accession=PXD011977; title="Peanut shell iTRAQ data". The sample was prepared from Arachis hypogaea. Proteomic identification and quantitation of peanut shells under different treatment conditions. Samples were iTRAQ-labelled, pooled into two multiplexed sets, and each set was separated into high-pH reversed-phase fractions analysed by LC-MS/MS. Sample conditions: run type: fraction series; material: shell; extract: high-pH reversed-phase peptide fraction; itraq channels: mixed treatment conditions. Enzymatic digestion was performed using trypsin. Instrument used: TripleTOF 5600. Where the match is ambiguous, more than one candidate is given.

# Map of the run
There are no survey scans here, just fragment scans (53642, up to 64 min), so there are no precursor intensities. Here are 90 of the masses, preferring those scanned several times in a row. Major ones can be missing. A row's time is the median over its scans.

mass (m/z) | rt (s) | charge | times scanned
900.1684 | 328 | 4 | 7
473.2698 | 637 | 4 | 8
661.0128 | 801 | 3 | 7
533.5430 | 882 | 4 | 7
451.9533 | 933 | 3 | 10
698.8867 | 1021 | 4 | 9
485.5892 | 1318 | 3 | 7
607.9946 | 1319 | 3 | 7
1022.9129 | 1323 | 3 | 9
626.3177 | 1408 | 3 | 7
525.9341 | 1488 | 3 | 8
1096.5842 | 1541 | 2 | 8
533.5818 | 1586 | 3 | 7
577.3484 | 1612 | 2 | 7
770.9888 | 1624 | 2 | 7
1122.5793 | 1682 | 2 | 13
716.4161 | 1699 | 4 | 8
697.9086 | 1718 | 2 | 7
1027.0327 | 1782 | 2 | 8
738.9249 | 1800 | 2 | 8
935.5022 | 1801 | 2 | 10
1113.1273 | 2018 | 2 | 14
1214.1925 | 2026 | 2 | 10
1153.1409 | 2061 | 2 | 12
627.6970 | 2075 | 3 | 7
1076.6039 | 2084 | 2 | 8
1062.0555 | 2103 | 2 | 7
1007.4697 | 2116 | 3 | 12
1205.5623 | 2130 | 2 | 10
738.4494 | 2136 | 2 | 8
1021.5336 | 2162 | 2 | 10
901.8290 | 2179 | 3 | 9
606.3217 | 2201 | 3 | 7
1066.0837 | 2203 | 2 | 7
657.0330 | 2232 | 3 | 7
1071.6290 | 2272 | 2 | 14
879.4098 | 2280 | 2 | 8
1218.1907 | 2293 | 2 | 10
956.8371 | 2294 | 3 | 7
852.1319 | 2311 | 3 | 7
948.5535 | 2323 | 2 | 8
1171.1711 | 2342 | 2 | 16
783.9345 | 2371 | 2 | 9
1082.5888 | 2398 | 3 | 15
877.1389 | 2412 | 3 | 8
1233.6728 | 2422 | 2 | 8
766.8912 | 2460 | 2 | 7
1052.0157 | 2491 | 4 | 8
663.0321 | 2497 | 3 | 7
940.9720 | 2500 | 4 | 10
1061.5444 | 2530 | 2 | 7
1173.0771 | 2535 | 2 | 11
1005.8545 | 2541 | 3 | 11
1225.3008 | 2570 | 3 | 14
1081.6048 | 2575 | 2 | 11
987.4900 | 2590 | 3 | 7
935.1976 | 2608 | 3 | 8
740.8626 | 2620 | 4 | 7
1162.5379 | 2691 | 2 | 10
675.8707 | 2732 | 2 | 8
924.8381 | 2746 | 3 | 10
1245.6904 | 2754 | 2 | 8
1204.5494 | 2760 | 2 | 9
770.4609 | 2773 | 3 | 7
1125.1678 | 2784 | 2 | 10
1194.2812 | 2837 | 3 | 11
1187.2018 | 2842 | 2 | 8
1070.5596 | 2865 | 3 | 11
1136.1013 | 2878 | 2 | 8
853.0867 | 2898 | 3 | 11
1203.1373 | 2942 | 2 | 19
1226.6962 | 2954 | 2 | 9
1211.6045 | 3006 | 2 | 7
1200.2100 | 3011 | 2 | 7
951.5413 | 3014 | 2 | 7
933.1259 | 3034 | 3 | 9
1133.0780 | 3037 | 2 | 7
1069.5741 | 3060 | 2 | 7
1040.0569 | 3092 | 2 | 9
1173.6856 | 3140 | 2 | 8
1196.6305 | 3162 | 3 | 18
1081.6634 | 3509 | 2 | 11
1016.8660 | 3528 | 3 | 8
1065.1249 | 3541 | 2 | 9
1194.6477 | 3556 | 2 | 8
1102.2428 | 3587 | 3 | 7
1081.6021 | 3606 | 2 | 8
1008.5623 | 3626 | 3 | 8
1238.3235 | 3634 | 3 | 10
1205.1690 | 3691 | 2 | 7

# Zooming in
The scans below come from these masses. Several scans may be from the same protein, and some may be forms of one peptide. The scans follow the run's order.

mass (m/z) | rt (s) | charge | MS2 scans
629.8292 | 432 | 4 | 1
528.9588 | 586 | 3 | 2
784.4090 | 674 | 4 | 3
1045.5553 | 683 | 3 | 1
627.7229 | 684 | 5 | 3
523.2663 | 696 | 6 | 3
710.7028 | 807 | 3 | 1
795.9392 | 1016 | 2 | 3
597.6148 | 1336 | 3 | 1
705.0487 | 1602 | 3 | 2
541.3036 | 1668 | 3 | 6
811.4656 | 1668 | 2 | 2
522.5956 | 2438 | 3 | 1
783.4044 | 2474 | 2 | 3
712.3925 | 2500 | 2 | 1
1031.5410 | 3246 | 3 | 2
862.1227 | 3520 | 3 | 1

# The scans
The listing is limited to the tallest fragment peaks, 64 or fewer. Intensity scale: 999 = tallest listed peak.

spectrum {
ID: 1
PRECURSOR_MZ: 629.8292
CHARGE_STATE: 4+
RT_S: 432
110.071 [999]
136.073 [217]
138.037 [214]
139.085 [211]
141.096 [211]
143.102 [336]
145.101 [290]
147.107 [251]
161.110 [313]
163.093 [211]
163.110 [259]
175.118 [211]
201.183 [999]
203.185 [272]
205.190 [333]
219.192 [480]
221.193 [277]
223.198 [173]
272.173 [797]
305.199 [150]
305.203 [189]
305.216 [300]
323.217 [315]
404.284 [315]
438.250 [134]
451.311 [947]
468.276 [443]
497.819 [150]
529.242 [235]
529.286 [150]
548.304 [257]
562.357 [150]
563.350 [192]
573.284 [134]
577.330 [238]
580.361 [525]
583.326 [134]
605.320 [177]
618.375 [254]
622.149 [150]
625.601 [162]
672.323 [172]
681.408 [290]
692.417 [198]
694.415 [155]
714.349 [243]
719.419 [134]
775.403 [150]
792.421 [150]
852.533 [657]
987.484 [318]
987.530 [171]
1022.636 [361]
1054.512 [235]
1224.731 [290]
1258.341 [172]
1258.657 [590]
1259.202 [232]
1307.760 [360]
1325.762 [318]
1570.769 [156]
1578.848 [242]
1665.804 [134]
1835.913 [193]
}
Interpreted peaks: 451.311 y1+ +K[iTRAQ8plex]; 580.361 y2+ +E; 681.408 y3+ +T; 1054.512 y6+ +DEE; 852.533 b2+ +[iTRAQ8plex]-K[iTRAQ8plex]D; 1022.636 b4+ +GL; 1224.731 b6+ +MA; 1325.762 b7+ +T; 1835.913 b11+; 562.357 y2-H2O+; 792.421 y4-H2O+; 1307.760 b7-H2O+; 1258.657 precursor++; 110.071 imm H
Candidate: [iTRAQ8plex]-K[iTRAQ8plex]DGLMATHDEETEK[iTRAQ8plex], probability 99%

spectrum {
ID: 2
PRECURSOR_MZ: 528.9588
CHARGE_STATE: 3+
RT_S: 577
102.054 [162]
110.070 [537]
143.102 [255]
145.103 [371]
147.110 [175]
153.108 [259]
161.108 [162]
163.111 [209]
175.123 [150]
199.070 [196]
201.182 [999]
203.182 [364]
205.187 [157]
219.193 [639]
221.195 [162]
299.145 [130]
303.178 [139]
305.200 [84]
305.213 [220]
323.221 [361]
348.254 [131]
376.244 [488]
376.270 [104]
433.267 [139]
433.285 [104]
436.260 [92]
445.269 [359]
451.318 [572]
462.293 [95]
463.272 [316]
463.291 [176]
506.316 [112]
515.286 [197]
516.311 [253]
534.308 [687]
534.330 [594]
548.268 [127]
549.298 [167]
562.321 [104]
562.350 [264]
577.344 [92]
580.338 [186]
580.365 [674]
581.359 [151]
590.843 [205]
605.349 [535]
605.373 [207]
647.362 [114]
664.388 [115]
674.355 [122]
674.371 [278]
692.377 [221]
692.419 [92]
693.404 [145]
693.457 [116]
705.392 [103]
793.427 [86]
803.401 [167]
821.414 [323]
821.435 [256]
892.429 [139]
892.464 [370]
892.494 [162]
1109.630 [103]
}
Interpreted peaks: 451.318 y1+ +K[iTRAQ8plex]; 580.365 y2+ +E; 693.457 y3+ +I; 376.244 b1+ +[iTRAQ8plex]-A; 463.291 b2+ +S; 605.349 b4+ +AA; 692.377 b5+ +S; 821.435 b6+ +E; 892.464 b7+ +A; 562.350 y2-H2O+; 445.269 b2-H2O+; 516.311 b3-H2O+; 674.371 b5-H2O+; 348.254 a1+; 506.316 a3+; 664.388 a5+; 102.054 imm E; 305.213 intact tag
Candidate: [iTRAQ8plex]-ASAASEAIEK[iTRAQ8plex], probability 99%

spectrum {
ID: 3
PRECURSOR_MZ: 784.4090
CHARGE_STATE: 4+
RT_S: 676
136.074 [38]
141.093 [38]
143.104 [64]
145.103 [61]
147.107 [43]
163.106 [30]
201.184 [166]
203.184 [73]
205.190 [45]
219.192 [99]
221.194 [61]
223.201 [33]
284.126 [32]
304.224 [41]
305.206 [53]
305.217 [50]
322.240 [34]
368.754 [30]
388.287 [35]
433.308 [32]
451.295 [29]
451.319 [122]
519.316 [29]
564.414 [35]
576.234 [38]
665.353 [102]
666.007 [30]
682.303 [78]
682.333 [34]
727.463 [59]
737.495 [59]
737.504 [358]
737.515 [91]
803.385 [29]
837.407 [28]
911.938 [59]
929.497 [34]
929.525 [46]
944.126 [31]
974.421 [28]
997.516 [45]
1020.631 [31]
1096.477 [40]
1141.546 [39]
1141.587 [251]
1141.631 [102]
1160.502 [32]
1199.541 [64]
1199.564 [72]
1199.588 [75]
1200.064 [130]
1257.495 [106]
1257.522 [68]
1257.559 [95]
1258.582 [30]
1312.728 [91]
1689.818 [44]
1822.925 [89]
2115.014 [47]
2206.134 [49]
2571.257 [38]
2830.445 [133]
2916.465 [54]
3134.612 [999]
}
Interpreted peaks: 451.319 y1+ +K[iTRAQ8plex]; 727.463 y3+ +YI; 929.525 y5+ +SD; 1141.587 y7+ +PD; 1822.925 y13+; 2115.014 y15+ +YE; 1199.564 y18++ +PGE; 737.515 b1+ +[iTRAQ8plex]-K[iTRAQ8plex]; 1020.631 b4+ +PGE; 1312.728 b6+ +YE; 997.516 b12++; 665.353 b12+++; 2206.134 b14+ +PD; 803.385 b16+++ +SD; 2571.257 b17+ +Y; 433.308 y1-H2O+; 284.126 internal PGE; 136.074 imm Y; 1200.064 y18++ M+1
Candidate: [iTRAQ8plex]-K[iTRAQ8plex]PGEYEPSERPDPDSDYIK[iTRAQ8plex], probability 90%

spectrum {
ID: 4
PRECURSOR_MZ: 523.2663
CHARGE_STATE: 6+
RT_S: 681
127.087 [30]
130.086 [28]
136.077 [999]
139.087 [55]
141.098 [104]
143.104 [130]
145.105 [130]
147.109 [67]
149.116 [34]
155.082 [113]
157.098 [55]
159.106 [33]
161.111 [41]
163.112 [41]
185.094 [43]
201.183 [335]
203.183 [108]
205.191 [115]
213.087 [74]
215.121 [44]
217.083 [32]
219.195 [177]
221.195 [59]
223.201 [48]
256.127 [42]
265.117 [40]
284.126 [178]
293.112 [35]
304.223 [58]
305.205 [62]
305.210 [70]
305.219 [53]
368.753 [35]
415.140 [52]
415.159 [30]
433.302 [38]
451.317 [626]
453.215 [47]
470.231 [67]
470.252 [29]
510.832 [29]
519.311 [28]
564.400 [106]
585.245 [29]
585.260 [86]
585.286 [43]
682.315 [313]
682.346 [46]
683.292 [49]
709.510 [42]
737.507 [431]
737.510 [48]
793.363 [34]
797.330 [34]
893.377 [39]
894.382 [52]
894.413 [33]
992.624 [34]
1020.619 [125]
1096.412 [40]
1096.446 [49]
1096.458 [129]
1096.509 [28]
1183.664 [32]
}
The same neutral mass as scan 3, in a different charge state and at about the same time. Shared peaks include scan 3's b1+, b4+ and y1+.
Interpreted peaks: 451.317 y1+ +K[iTRAQ8plex]; 564.400 y2+ +I; 737.510 b1+ +[iTRAQ8plex]-K[iTRAQ8plex]; 1020.619 b4+ +PGE; 709.510 a1+; 284.126 internal PGE; 682.315 internal PSERPD; 136.077 imm Y; 305.210 intact tag
Candidate: [iTRAQ8plex]-K[iTRAQ8plex]PGEYEPSERPDPDSDYIK[iTRAQ8plex], probability 60%

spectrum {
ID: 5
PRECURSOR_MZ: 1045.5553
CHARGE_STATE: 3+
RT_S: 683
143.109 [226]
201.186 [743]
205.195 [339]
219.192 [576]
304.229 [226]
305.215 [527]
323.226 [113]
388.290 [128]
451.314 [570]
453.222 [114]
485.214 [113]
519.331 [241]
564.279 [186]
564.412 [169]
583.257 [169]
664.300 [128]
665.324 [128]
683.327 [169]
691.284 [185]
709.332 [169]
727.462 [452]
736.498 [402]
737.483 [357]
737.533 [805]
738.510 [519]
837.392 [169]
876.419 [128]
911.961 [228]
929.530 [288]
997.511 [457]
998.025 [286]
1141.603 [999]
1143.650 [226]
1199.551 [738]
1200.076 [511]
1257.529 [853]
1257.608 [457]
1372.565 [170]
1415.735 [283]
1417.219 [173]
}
Same neutral mass as scan 3, at another charge and at about the same time. Shared peaks include scan 3's b12++, y1+, y3+, y5+, y7+ and y18++.
Interpreted peaks: 451.314 y1+ +K[iTRAQ8plex]; 564.412 y2+ +I; 727.462 y3+ +Y; 929.530 y5+ +SD; 1141.603 y7+ +PD; 911.961 y13++; 1199.551 y18++; 997.511 b12++
Candidate: [iTRAQ8plex]-K[iTRAQ8plex]PGEYEPSERPDPDSDYIK[iTRAQ8plex], probability 90%

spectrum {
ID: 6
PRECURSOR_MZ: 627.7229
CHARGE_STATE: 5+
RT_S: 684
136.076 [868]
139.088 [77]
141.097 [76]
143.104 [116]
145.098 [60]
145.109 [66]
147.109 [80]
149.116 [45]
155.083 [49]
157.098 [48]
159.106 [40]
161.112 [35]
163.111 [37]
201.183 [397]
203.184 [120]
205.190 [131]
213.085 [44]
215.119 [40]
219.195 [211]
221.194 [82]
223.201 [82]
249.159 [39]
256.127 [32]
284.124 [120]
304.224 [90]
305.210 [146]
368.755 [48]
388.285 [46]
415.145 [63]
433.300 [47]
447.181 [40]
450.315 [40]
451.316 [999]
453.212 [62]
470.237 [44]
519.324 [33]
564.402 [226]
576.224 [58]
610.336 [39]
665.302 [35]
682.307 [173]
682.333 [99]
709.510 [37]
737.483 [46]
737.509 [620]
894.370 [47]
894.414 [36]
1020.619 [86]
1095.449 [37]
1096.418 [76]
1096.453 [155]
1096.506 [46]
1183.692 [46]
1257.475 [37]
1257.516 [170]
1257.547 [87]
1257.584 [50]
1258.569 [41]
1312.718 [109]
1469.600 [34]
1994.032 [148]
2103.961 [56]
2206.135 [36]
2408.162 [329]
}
Same neutral mass as scan 3, in a different charge state and at about the same time. Shared peaks include that scan's b1+, b4+, b6+, b14+ and y1+.
Interpreted peaks: 451.316 y1+ +K[iTRAQ8plex]; 564.402 y2+ +I; 737.509 b1+ +[iTRAQ8plex]-K[iTRAQ8plex]; 1020.619 b4+ +PGE; 1183.692 b5+ +Y; 1312.718 b6+ +E; 1994.032 b12+; 2206.135 b14+ +PD; 2408.162 b16+ +SD; 709.510 a1+; 213.085 internal PD; 284.124 internal PGE; 415.145 internal DPDS; 470.237 internal PSER; 576.224 internal PGEYE; 682.307 internal PSERPD; 136.076 imm Y; 305.210 intact tag
Candidate: [iTRAQ8plex]-K[iTRAQ8plex]PGEYEPSERPDPDSDYIK[iTRAQ8plex], probability 99%

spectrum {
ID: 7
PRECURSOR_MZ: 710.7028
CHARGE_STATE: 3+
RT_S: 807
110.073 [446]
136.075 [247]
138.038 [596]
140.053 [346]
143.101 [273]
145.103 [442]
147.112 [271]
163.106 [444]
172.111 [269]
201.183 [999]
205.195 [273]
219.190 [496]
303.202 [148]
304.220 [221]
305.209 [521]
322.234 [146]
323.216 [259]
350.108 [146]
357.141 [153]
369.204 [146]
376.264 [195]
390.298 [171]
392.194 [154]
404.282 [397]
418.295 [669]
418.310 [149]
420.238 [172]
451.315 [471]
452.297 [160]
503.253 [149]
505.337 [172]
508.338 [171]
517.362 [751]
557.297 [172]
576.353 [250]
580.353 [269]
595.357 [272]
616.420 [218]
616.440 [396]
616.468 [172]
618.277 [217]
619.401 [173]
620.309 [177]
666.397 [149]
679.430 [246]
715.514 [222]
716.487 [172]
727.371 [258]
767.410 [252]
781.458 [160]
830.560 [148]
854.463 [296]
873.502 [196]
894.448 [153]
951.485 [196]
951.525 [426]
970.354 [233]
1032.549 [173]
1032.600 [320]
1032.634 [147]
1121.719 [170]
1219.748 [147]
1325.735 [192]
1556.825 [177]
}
Interpreted peaks: 451.315 y1+ +K[iTRAQ8plex]; 508.338 y2+ +G; 767.410 y5+ +GDS; 854.463 y6+ +S; 418.295 b1+ +[iTRAQ8plex]-I; 517.362 b2+ +V; 616.440 b3+ +V; 715.514 b4+ +V; 1032.600 b7+ +DSD; 390.298 a1+; 357.141 internal PSGD; 305.209 intact tag
Candidate: [iTRAQ8plex]-IVVVDSDM[Oxidation]PSGDSGK[iTRAQ8plex], probability 99%

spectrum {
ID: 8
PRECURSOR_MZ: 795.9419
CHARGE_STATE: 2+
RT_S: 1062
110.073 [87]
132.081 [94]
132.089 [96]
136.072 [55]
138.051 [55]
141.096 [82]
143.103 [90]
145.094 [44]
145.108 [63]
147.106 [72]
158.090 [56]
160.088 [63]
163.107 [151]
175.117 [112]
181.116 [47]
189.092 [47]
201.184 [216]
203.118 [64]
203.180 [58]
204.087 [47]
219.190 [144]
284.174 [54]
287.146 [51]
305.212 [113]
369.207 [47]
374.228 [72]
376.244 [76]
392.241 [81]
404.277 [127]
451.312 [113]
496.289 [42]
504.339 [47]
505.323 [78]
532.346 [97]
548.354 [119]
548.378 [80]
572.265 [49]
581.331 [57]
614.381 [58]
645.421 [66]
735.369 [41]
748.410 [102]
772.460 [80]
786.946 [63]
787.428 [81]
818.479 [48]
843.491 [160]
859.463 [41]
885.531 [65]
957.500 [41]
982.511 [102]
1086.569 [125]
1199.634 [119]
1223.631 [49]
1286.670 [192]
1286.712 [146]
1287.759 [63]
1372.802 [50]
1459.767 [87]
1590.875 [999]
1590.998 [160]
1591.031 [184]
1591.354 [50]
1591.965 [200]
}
Interpreted peaks: 175.117 y1+ +R; 496.289 y4+ +HAI; 772.460 y6+ +YI; 843.491 y7+ +A; 1086.569 y9+ +QD; 1199.634 y10+ +I; 392.241 b1+ +[iTRAQ8plex]-S; 505.323 b2+ +I; 748.410 b4+ +QD; 982.511 b6+ +AY; 158.090 y1-NH3+; 1286.670 b9-NH3+; 786.946 precursor-H2O++; 787.428 precursor-NH3++; 1590.875 precursor+; 110.073 imm H; 305.212 intact tag
Candidate: [iTRAQ8plex]-SIQDAYIHAIR, probability 99%

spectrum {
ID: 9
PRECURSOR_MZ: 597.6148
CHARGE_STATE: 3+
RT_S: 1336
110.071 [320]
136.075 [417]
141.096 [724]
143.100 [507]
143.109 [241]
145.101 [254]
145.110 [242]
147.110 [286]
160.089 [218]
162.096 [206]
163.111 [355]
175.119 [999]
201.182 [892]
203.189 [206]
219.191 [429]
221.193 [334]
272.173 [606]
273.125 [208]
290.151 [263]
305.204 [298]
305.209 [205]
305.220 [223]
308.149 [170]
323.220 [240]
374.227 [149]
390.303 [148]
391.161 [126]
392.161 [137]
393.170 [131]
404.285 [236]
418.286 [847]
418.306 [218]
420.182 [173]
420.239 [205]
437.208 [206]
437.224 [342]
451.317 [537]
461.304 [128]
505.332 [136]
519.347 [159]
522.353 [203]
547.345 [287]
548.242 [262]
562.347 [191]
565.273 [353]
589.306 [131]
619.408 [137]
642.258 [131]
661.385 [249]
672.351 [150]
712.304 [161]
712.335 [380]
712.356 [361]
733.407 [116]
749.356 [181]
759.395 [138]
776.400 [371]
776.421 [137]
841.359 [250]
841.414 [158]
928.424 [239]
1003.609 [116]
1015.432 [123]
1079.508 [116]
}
Interpreted peaks: 175.119 y1+ +R; 290.151 y2+ +D; 437.208 y3+ +F; 565.273 y4+ +Q; 712.335 y5+ +F; 928.424 y7+ +SE; 1015.432 y8+ +S; 547.345 b2+ +[iTRAQ8plex]-LE; 661.385 b4+ +GG; 776.400 b5+ +D; 1079.508 b8+ +SSE; 273.125 y2-NH3+; 420.182 y3-NH3+; 548.242 y4-NH3+; 390.303 a1+; 519.347 a2+; 391.161 internal QFD
Candidate: [iTRAQ8plex]-LEGGDSSEFQFDR, probability 99%

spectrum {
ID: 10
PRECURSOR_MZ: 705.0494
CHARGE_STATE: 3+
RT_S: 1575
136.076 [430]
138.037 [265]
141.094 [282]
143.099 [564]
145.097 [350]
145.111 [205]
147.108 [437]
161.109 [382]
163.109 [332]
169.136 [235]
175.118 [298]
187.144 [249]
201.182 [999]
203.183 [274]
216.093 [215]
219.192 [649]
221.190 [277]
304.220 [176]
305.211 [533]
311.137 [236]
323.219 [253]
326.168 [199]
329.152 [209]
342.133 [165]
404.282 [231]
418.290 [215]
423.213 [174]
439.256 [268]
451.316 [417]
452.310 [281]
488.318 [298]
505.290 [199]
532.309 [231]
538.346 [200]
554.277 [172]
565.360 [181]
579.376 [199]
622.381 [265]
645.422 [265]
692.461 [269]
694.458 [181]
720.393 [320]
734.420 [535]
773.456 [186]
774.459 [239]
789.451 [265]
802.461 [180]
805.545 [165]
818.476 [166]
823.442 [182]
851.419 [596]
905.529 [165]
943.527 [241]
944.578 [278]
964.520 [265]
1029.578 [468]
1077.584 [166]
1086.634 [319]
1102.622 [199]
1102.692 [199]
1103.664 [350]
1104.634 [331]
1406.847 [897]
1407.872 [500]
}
Interpreted peaks: 451.316 y1+ +K[iTRAQ8plex]; 565.360 y3+ +GG; 622.381 y4+ +G; 905.529 y7+ +SPV; 505.290 b2+ +[iTRAQ8plex]-AE; 851.419 b5+ +TNM; 1077.584 b7+ +LL; 305.211 intact tag
Candidate: [iTRAQ8plex]-AETNMLLMSPVGGGK[iTRAQ8plex], probability 90%

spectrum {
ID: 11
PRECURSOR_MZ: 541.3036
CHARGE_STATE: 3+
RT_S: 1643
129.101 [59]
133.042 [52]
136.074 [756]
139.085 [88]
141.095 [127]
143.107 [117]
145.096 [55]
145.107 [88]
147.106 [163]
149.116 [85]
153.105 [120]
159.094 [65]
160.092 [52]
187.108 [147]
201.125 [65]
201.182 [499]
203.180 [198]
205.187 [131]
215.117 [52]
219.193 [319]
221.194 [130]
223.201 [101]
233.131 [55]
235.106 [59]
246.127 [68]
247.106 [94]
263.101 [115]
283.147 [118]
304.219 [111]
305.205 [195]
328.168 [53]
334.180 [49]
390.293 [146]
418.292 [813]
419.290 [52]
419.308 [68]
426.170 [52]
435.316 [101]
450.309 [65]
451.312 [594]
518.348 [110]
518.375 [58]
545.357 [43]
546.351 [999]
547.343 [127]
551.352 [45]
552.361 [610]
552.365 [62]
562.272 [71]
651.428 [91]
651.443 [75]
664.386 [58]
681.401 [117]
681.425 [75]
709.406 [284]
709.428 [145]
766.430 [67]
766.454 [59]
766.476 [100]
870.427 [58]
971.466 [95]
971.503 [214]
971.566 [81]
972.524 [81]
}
Interpreted peaks: 451.312 y1+ +K[iTRAQ8plex]; 552.365 y2+ +T; 651.428 y3+ +V; 766.454 y4+ +D; 418.292 b1+ +[iTRAQ8plex]-L; 546.351 b2+ +Q; 709.406 b3+ +Y; 971.503 b5+ +FD; 390.293 a1+; 518.348 a2+; 681.425 a3+; 136.074 imm Y
Candidate: [iTRAQ8plex]-LQYFDVTK[iTRAQ8plex], probability 99%

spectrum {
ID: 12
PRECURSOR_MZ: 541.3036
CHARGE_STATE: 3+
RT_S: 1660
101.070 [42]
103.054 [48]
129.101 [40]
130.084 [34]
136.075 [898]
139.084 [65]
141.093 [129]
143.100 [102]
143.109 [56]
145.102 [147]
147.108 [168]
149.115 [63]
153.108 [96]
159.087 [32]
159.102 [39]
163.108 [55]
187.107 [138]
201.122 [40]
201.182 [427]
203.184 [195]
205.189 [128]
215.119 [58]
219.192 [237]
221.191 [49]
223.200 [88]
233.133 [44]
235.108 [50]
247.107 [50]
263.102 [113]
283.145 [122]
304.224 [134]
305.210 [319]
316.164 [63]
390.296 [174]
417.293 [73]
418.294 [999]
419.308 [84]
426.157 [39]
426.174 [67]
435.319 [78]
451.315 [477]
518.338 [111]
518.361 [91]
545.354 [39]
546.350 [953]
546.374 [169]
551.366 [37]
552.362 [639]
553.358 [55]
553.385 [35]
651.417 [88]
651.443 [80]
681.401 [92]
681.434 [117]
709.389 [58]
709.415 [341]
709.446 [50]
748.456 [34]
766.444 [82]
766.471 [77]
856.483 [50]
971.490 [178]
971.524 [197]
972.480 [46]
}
Same precursor as scan 11 and at about the same time. Shared peaks include scan 11's b1+, b2+, b3+, y1+ and y2+.
Interpreted peaks: 451.315 y1+ +K[iTRAQ8plex]; 552.362 y2+ +T; 418.294 b1+ +[iTRAQ8plex]-L; 546.350 b2+ +Q; 709.415 b3+ +Y; 856.483 b4+ +F; 390.296 a1+; 518.361 a2+; 201.122 internal VT; 235.108 internal FD-CO; 263.102 internal FD; 101.070 imm Q; 136.075 imm Y; 305.210 intact tag
Candidate: [iTRAQ8plex]-LQYFDVTK[iTRAQ8plex], probability 99%

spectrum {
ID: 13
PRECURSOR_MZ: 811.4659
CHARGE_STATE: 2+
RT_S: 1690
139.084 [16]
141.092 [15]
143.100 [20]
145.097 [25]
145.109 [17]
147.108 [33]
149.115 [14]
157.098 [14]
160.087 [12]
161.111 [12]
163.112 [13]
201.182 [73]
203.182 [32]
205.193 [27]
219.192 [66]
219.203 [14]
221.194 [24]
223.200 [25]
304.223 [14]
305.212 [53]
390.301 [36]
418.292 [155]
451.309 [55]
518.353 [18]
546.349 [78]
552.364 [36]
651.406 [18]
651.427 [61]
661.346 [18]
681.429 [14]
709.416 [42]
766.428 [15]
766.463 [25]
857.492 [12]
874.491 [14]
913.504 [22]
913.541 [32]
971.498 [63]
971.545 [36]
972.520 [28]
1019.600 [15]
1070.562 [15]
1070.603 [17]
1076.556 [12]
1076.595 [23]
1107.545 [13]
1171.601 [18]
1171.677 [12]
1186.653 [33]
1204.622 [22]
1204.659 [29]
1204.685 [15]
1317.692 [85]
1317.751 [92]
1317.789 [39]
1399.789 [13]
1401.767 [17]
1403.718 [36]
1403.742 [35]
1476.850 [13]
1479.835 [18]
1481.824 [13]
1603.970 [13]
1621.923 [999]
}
The same neutral mass as scan 11, at another charge. The peaks in common include scan 11's b1+, b2+, b3+, b5+, y1+, y2+, y3+ and y4+.
Interpreted peaks: 451.309 y1+ +K[iTRAQ8plex]; 552.364 y2+ +T; 651.427 y3+ +V; 766.463 y4+ +D; 913.541 y5+ +F; 1076.595 y6+ +Y; 1204.659 y7+ +Q; 418.292 b1+ +[iTRAQ8plex]-L; 546.349 b2+ +Q; 709.416 b3+ +Y; 971.498 b5+ +FD; 1070.562 b6+ +V; 1171.601 b7+ +T; 1186.653 y7-H2O+; 390.301 a1+; 518.353 a2+; 681.429 a3+; 1621.923 precursor+; 305.212 intact tag
Candidate: [iTRAQ8plex]-LQYFDVTK[iTRAQ8plex], probability 99%

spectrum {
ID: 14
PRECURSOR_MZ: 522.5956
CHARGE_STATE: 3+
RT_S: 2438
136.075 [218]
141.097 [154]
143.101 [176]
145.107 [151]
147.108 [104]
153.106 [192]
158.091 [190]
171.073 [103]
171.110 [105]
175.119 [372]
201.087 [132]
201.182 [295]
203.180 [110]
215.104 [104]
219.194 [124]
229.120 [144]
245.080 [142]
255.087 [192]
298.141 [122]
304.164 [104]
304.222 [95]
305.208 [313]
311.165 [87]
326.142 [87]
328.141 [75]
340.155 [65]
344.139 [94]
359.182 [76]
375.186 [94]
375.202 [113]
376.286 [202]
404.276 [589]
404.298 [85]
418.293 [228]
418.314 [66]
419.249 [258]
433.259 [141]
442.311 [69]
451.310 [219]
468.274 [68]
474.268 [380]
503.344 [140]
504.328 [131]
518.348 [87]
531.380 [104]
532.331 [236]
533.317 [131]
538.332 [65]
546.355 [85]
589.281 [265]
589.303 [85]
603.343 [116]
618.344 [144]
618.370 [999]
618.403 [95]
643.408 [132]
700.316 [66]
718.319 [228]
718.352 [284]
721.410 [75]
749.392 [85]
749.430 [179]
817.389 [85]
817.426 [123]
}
Interpreted peaks: 175.119 y1+ +R; 304.164 y2+ +E; 375.202 y3+ +A; 474.268 y4+ +V; 589.303 y5+ +D; 817.389 y7+ +VE; 404.276 b1+ +[iTRAQ8plex]-V; 503.344 b2+ +V; 618.370 b3+ +D; 749.430 b4+ +M; 158.091 y1-NH3+; 229.120 y4-NH3++; 700.316 y6-H2O+; 376.286 a1+
Candidate: [iTRAQ8plex]-VVDMVEDVAER, probability 99%

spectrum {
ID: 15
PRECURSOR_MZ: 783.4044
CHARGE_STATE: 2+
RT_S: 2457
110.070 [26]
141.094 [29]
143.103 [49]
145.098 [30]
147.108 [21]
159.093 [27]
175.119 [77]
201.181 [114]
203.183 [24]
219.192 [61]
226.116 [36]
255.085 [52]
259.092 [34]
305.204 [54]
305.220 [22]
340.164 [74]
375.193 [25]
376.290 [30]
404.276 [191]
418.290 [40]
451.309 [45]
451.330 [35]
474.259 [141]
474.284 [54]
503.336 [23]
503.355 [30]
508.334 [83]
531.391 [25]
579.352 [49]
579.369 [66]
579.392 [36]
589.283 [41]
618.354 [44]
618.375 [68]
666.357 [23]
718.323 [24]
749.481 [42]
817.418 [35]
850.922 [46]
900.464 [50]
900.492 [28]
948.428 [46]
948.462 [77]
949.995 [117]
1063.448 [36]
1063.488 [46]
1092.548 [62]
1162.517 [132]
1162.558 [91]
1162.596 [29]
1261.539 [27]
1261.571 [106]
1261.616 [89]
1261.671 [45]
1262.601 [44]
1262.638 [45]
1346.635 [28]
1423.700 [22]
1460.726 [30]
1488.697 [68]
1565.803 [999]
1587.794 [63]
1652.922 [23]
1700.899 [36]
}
Same neutral mass as scan 14, at another charge and at about the same time. Shared peaks include that scan's b1+, b2+, b3+, y1+, y3+ and y4+.
Interpreted peaks: 175.119 y1+ +R; 375.193 y3+ +AE; 474.259 y4+ +V; 589.283 y5+ +D; 718.323 y6+ +E; 817.418 y7+ +V; 948.462 y8+ +M; 1063.488 y9+ +D; 1162.558 y10+ +V; 404.276 b1+ +[iTRAQ8plex]-V; 503.355 b2+ +V; 618.375 b3+ +D; 1092.548 b7+; 1262.638 b9+ +VA; 376.290 a1+; 1565.803 precursor+
Candidate: [iTRAQ8plex]-VVDMVEDVAER, probability 99%

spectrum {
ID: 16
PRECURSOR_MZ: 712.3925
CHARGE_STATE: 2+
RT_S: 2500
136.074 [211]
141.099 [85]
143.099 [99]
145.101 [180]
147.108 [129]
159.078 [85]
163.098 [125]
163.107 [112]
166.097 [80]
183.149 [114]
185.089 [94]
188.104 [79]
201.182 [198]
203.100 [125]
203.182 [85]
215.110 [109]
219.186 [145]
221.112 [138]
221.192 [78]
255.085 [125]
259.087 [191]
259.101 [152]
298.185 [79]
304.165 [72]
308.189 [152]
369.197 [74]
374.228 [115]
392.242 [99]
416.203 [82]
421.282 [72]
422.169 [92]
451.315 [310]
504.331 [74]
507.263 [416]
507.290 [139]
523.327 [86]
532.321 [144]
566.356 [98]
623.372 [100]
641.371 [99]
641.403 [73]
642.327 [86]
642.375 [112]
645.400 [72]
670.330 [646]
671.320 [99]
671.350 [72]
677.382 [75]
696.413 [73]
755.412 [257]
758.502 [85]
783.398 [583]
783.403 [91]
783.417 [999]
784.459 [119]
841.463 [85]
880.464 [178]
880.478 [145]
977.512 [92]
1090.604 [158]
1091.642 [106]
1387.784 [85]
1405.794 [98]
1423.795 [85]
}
Interpreted peaks: 221.112 y2+ +TT; 392.242 b1+ +[iTRAQ8plex]-S; 507.263 b2+ +D; 670.330 b3+ +Y; 783.417 b4+ +L; 880.478 b5+ +P; 977.512 b6+ +P; 1090.604 b7+ +I; 203.100 y2-H2O+; 623.372 y6-H2O+; 1423.795 precursor+; 421.282 internal LPPI; 136.074 imm Y
Candidate: [iTRAQ8plex]-SDYLPPILTT, probability 99%

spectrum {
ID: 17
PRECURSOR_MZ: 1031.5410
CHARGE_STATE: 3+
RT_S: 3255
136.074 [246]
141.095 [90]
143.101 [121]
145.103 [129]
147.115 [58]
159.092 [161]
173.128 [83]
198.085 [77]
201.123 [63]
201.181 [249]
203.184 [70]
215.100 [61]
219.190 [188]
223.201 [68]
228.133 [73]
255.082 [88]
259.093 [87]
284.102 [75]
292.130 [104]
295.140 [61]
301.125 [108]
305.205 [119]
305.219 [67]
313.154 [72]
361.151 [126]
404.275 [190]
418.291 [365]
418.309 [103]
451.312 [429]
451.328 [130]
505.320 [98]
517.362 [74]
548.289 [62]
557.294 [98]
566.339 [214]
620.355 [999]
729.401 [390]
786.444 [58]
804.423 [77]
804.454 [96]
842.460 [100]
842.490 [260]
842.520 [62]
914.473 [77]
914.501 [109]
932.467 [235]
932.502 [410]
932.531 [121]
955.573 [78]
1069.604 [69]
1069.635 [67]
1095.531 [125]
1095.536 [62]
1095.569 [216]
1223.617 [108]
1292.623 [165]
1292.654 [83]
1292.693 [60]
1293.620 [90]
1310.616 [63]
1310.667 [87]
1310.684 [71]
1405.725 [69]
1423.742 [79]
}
Interpreted peaks: 451.312 y1+ +K[iTRAQ8plex]; 566.339 y2+ +D; 729.401 y3+ +Y; 842.490 y4+ +I; 955.573 y5+ +I; 1069.604 y6+ +N; 418.291 b1+ +[iTRAQ8plex]-L; 505.320 b2+ +S; 620.355 b3+ +D; 804.454 b5+ +PS; 932.502 b6+ +Q; 1095.569 b7+ +Y; 1223.617 b8+ +Q; 1310.667 b9+ +S; 1423.742 b10+ +I; 786.444 b5-H2O+; 914.501 b6-H2O+; 1292.654 b9-H2O+; 1293.620 b9-NH3+; 1405.725 b10-H2O+; 173.128 internal SI-CO; 201.123 internal SI; 215.100 internal VD; 228.133 internal NI; 292.130 internal QY; 136.074 imm Y; 159.092 imm W
Candidate: [iTRAQ8plex]-LSDPSQYQSIVDAEWNIIYDK[iTRAQ8plex], probability 99%

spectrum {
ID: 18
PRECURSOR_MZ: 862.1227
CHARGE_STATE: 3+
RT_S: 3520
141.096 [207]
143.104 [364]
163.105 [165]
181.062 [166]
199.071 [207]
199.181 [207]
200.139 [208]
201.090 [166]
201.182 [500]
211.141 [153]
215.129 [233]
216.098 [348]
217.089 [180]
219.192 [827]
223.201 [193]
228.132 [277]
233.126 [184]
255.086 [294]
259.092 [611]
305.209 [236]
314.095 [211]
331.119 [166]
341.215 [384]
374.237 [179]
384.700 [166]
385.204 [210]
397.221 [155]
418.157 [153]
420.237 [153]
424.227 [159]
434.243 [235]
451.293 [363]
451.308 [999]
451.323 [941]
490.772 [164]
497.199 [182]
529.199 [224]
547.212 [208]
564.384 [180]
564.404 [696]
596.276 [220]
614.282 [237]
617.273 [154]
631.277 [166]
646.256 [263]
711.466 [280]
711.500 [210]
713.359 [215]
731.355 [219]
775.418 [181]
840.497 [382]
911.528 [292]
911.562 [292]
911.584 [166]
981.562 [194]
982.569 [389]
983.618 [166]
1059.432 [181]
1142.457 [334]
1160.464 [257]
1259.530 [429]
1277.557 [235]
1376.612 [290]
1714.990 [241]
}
Interpreted peaks: 451.323 y1+ +K[iTRAQ8plex]; 564.404 y2+ +L; 711.466 y3+ +F; 840.497 y4+ +E; 911.562 y5+ +A; 982.569 y6+ +A; 216.098 b2+ +SQ; 331.119 b3+ +D; 418.157 b4+ +S; 646.256 b6+ +EV; 1277.557 b13+; 1376.612 b14+ +V; 199.071 b2-NH3+; 314.095 b3-NH3+; 529.199 b5-H2O+; 1059.432 b11-H2O+; 1160.464 b12-H2O+; 1259.530 b13-H2O+
Candidate: SQDSEVGDGTTTVVLLAAEFLK[iTRAQ8plex], probability 99%

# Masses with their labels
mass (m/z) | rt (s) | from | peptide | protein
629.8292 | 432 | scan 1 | [iTRAQ8plex]-K[iTRAQ8plex]DGLMATHDEETEK[iTRAQ8plex] | plda2
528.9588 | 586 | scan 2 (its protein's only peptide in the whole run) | [iTRAQ8plex]-ASAASEAIEK[iTRAQ8plex] | Sulfurtransferase (A0A444Y0H7) (rests on one peptide)
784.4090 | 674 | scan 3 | [iTRAQ8plex]-K[iTRAQ8plex]PGEYEPSERPDPDSDYIK[iTRAQ8plex] | plda2
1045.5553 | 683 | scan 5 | [iTRAQ8plex]-K[iTRAQ8plex]PGEYEPSERPDPDSDYIK[iTRAQ8plex] | plda2
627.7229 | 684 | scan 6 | [iTRAQ8plex]-K[iTRAQ8plex]PGEYEPSERPDPDSDYIK[iTRAQ8plex] | plda2
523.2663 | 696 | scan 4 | [iTRAQ8plex]-K[iTRAQ8plex]PGEYEPSERPDPDSDYIK[iTRAQ8plex] (uncertain) | plda2, if the peptide is right
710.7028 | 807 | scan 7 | [iTRAQ8plex]-IVVVDSDM[Oxidation]PSGDSGK[iTRAQ8plex] | plda2
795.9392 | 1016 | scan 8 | [iTRAQ8plex]-SIQDAYIHAIR | plda2
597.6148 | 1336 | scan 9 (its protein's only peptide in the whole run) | [iTRAQ8plex]-LEGGDSSEFQFDR | Phytocyanin domain-containing protein (A0A445BYP8) (rests on one peptide)
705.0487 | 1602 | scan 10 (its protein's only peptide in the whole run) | [iTRAQ8plex]-AETNMLLMSPVGGGK[iTRAQ8plex] | Uncharacterized protein (A0A445BSA2) (rests on one peptide)
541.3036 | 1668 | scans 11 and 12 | [iTRAQ8plex]-LQYFDVTK[iTRAQ8plex] | plda2
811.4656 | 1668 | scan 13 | [iTRAQ8plex]-LQYFDVTK[iTRAQ8plex] | plda2
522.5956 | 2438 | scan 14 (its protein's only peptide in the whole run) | [iTRAQ8plex]-VVDMVEDVAER | Uncharacterized protein (A0A444Y998) (rests on one peptide)
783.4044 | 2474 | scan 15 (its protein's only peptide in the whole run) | [iTRAQ8plex]-VVDMVEDVAER | Uncharacterized protein (A0A444Y998) (rests on one peptide)
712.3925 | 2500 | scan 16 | [iTRAQ8plex]-SDYLPPILTT | a variant or close relative of plda2
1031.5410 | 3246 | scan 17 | [iTRAQ8plex]-LSDPSQYQSIVDAEWNIIYDK[iTRAQ8plex] | 3-hydroxy-3-methylglutaryl coenzyme A reductase (A0A445C4E1)
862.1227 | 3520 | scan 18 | SQDSEVGDGTTTVVLLAAEFLK[iTRAQ8plex] | 3-hydroxy-3-methylglutaryl coenzyme A reductase (A0A445C4E1)

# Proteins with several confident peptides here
- Scans 1, 3, 5, 6, 7, 8, 11, 12, 13 and 16: 6 peptides of Phospholipase D (plda2, Q2HWT8) or of its close relatives. Scan 4 may belong here too.
- Scans 17 and 18: 2 peptides of 3-hydroxy-3-methylglutaryl coenzyme A reductase (Ahy_A07g031576, A0A445C4E1). These scans cover residues 720-741 and 892-912 of its 1195 residues.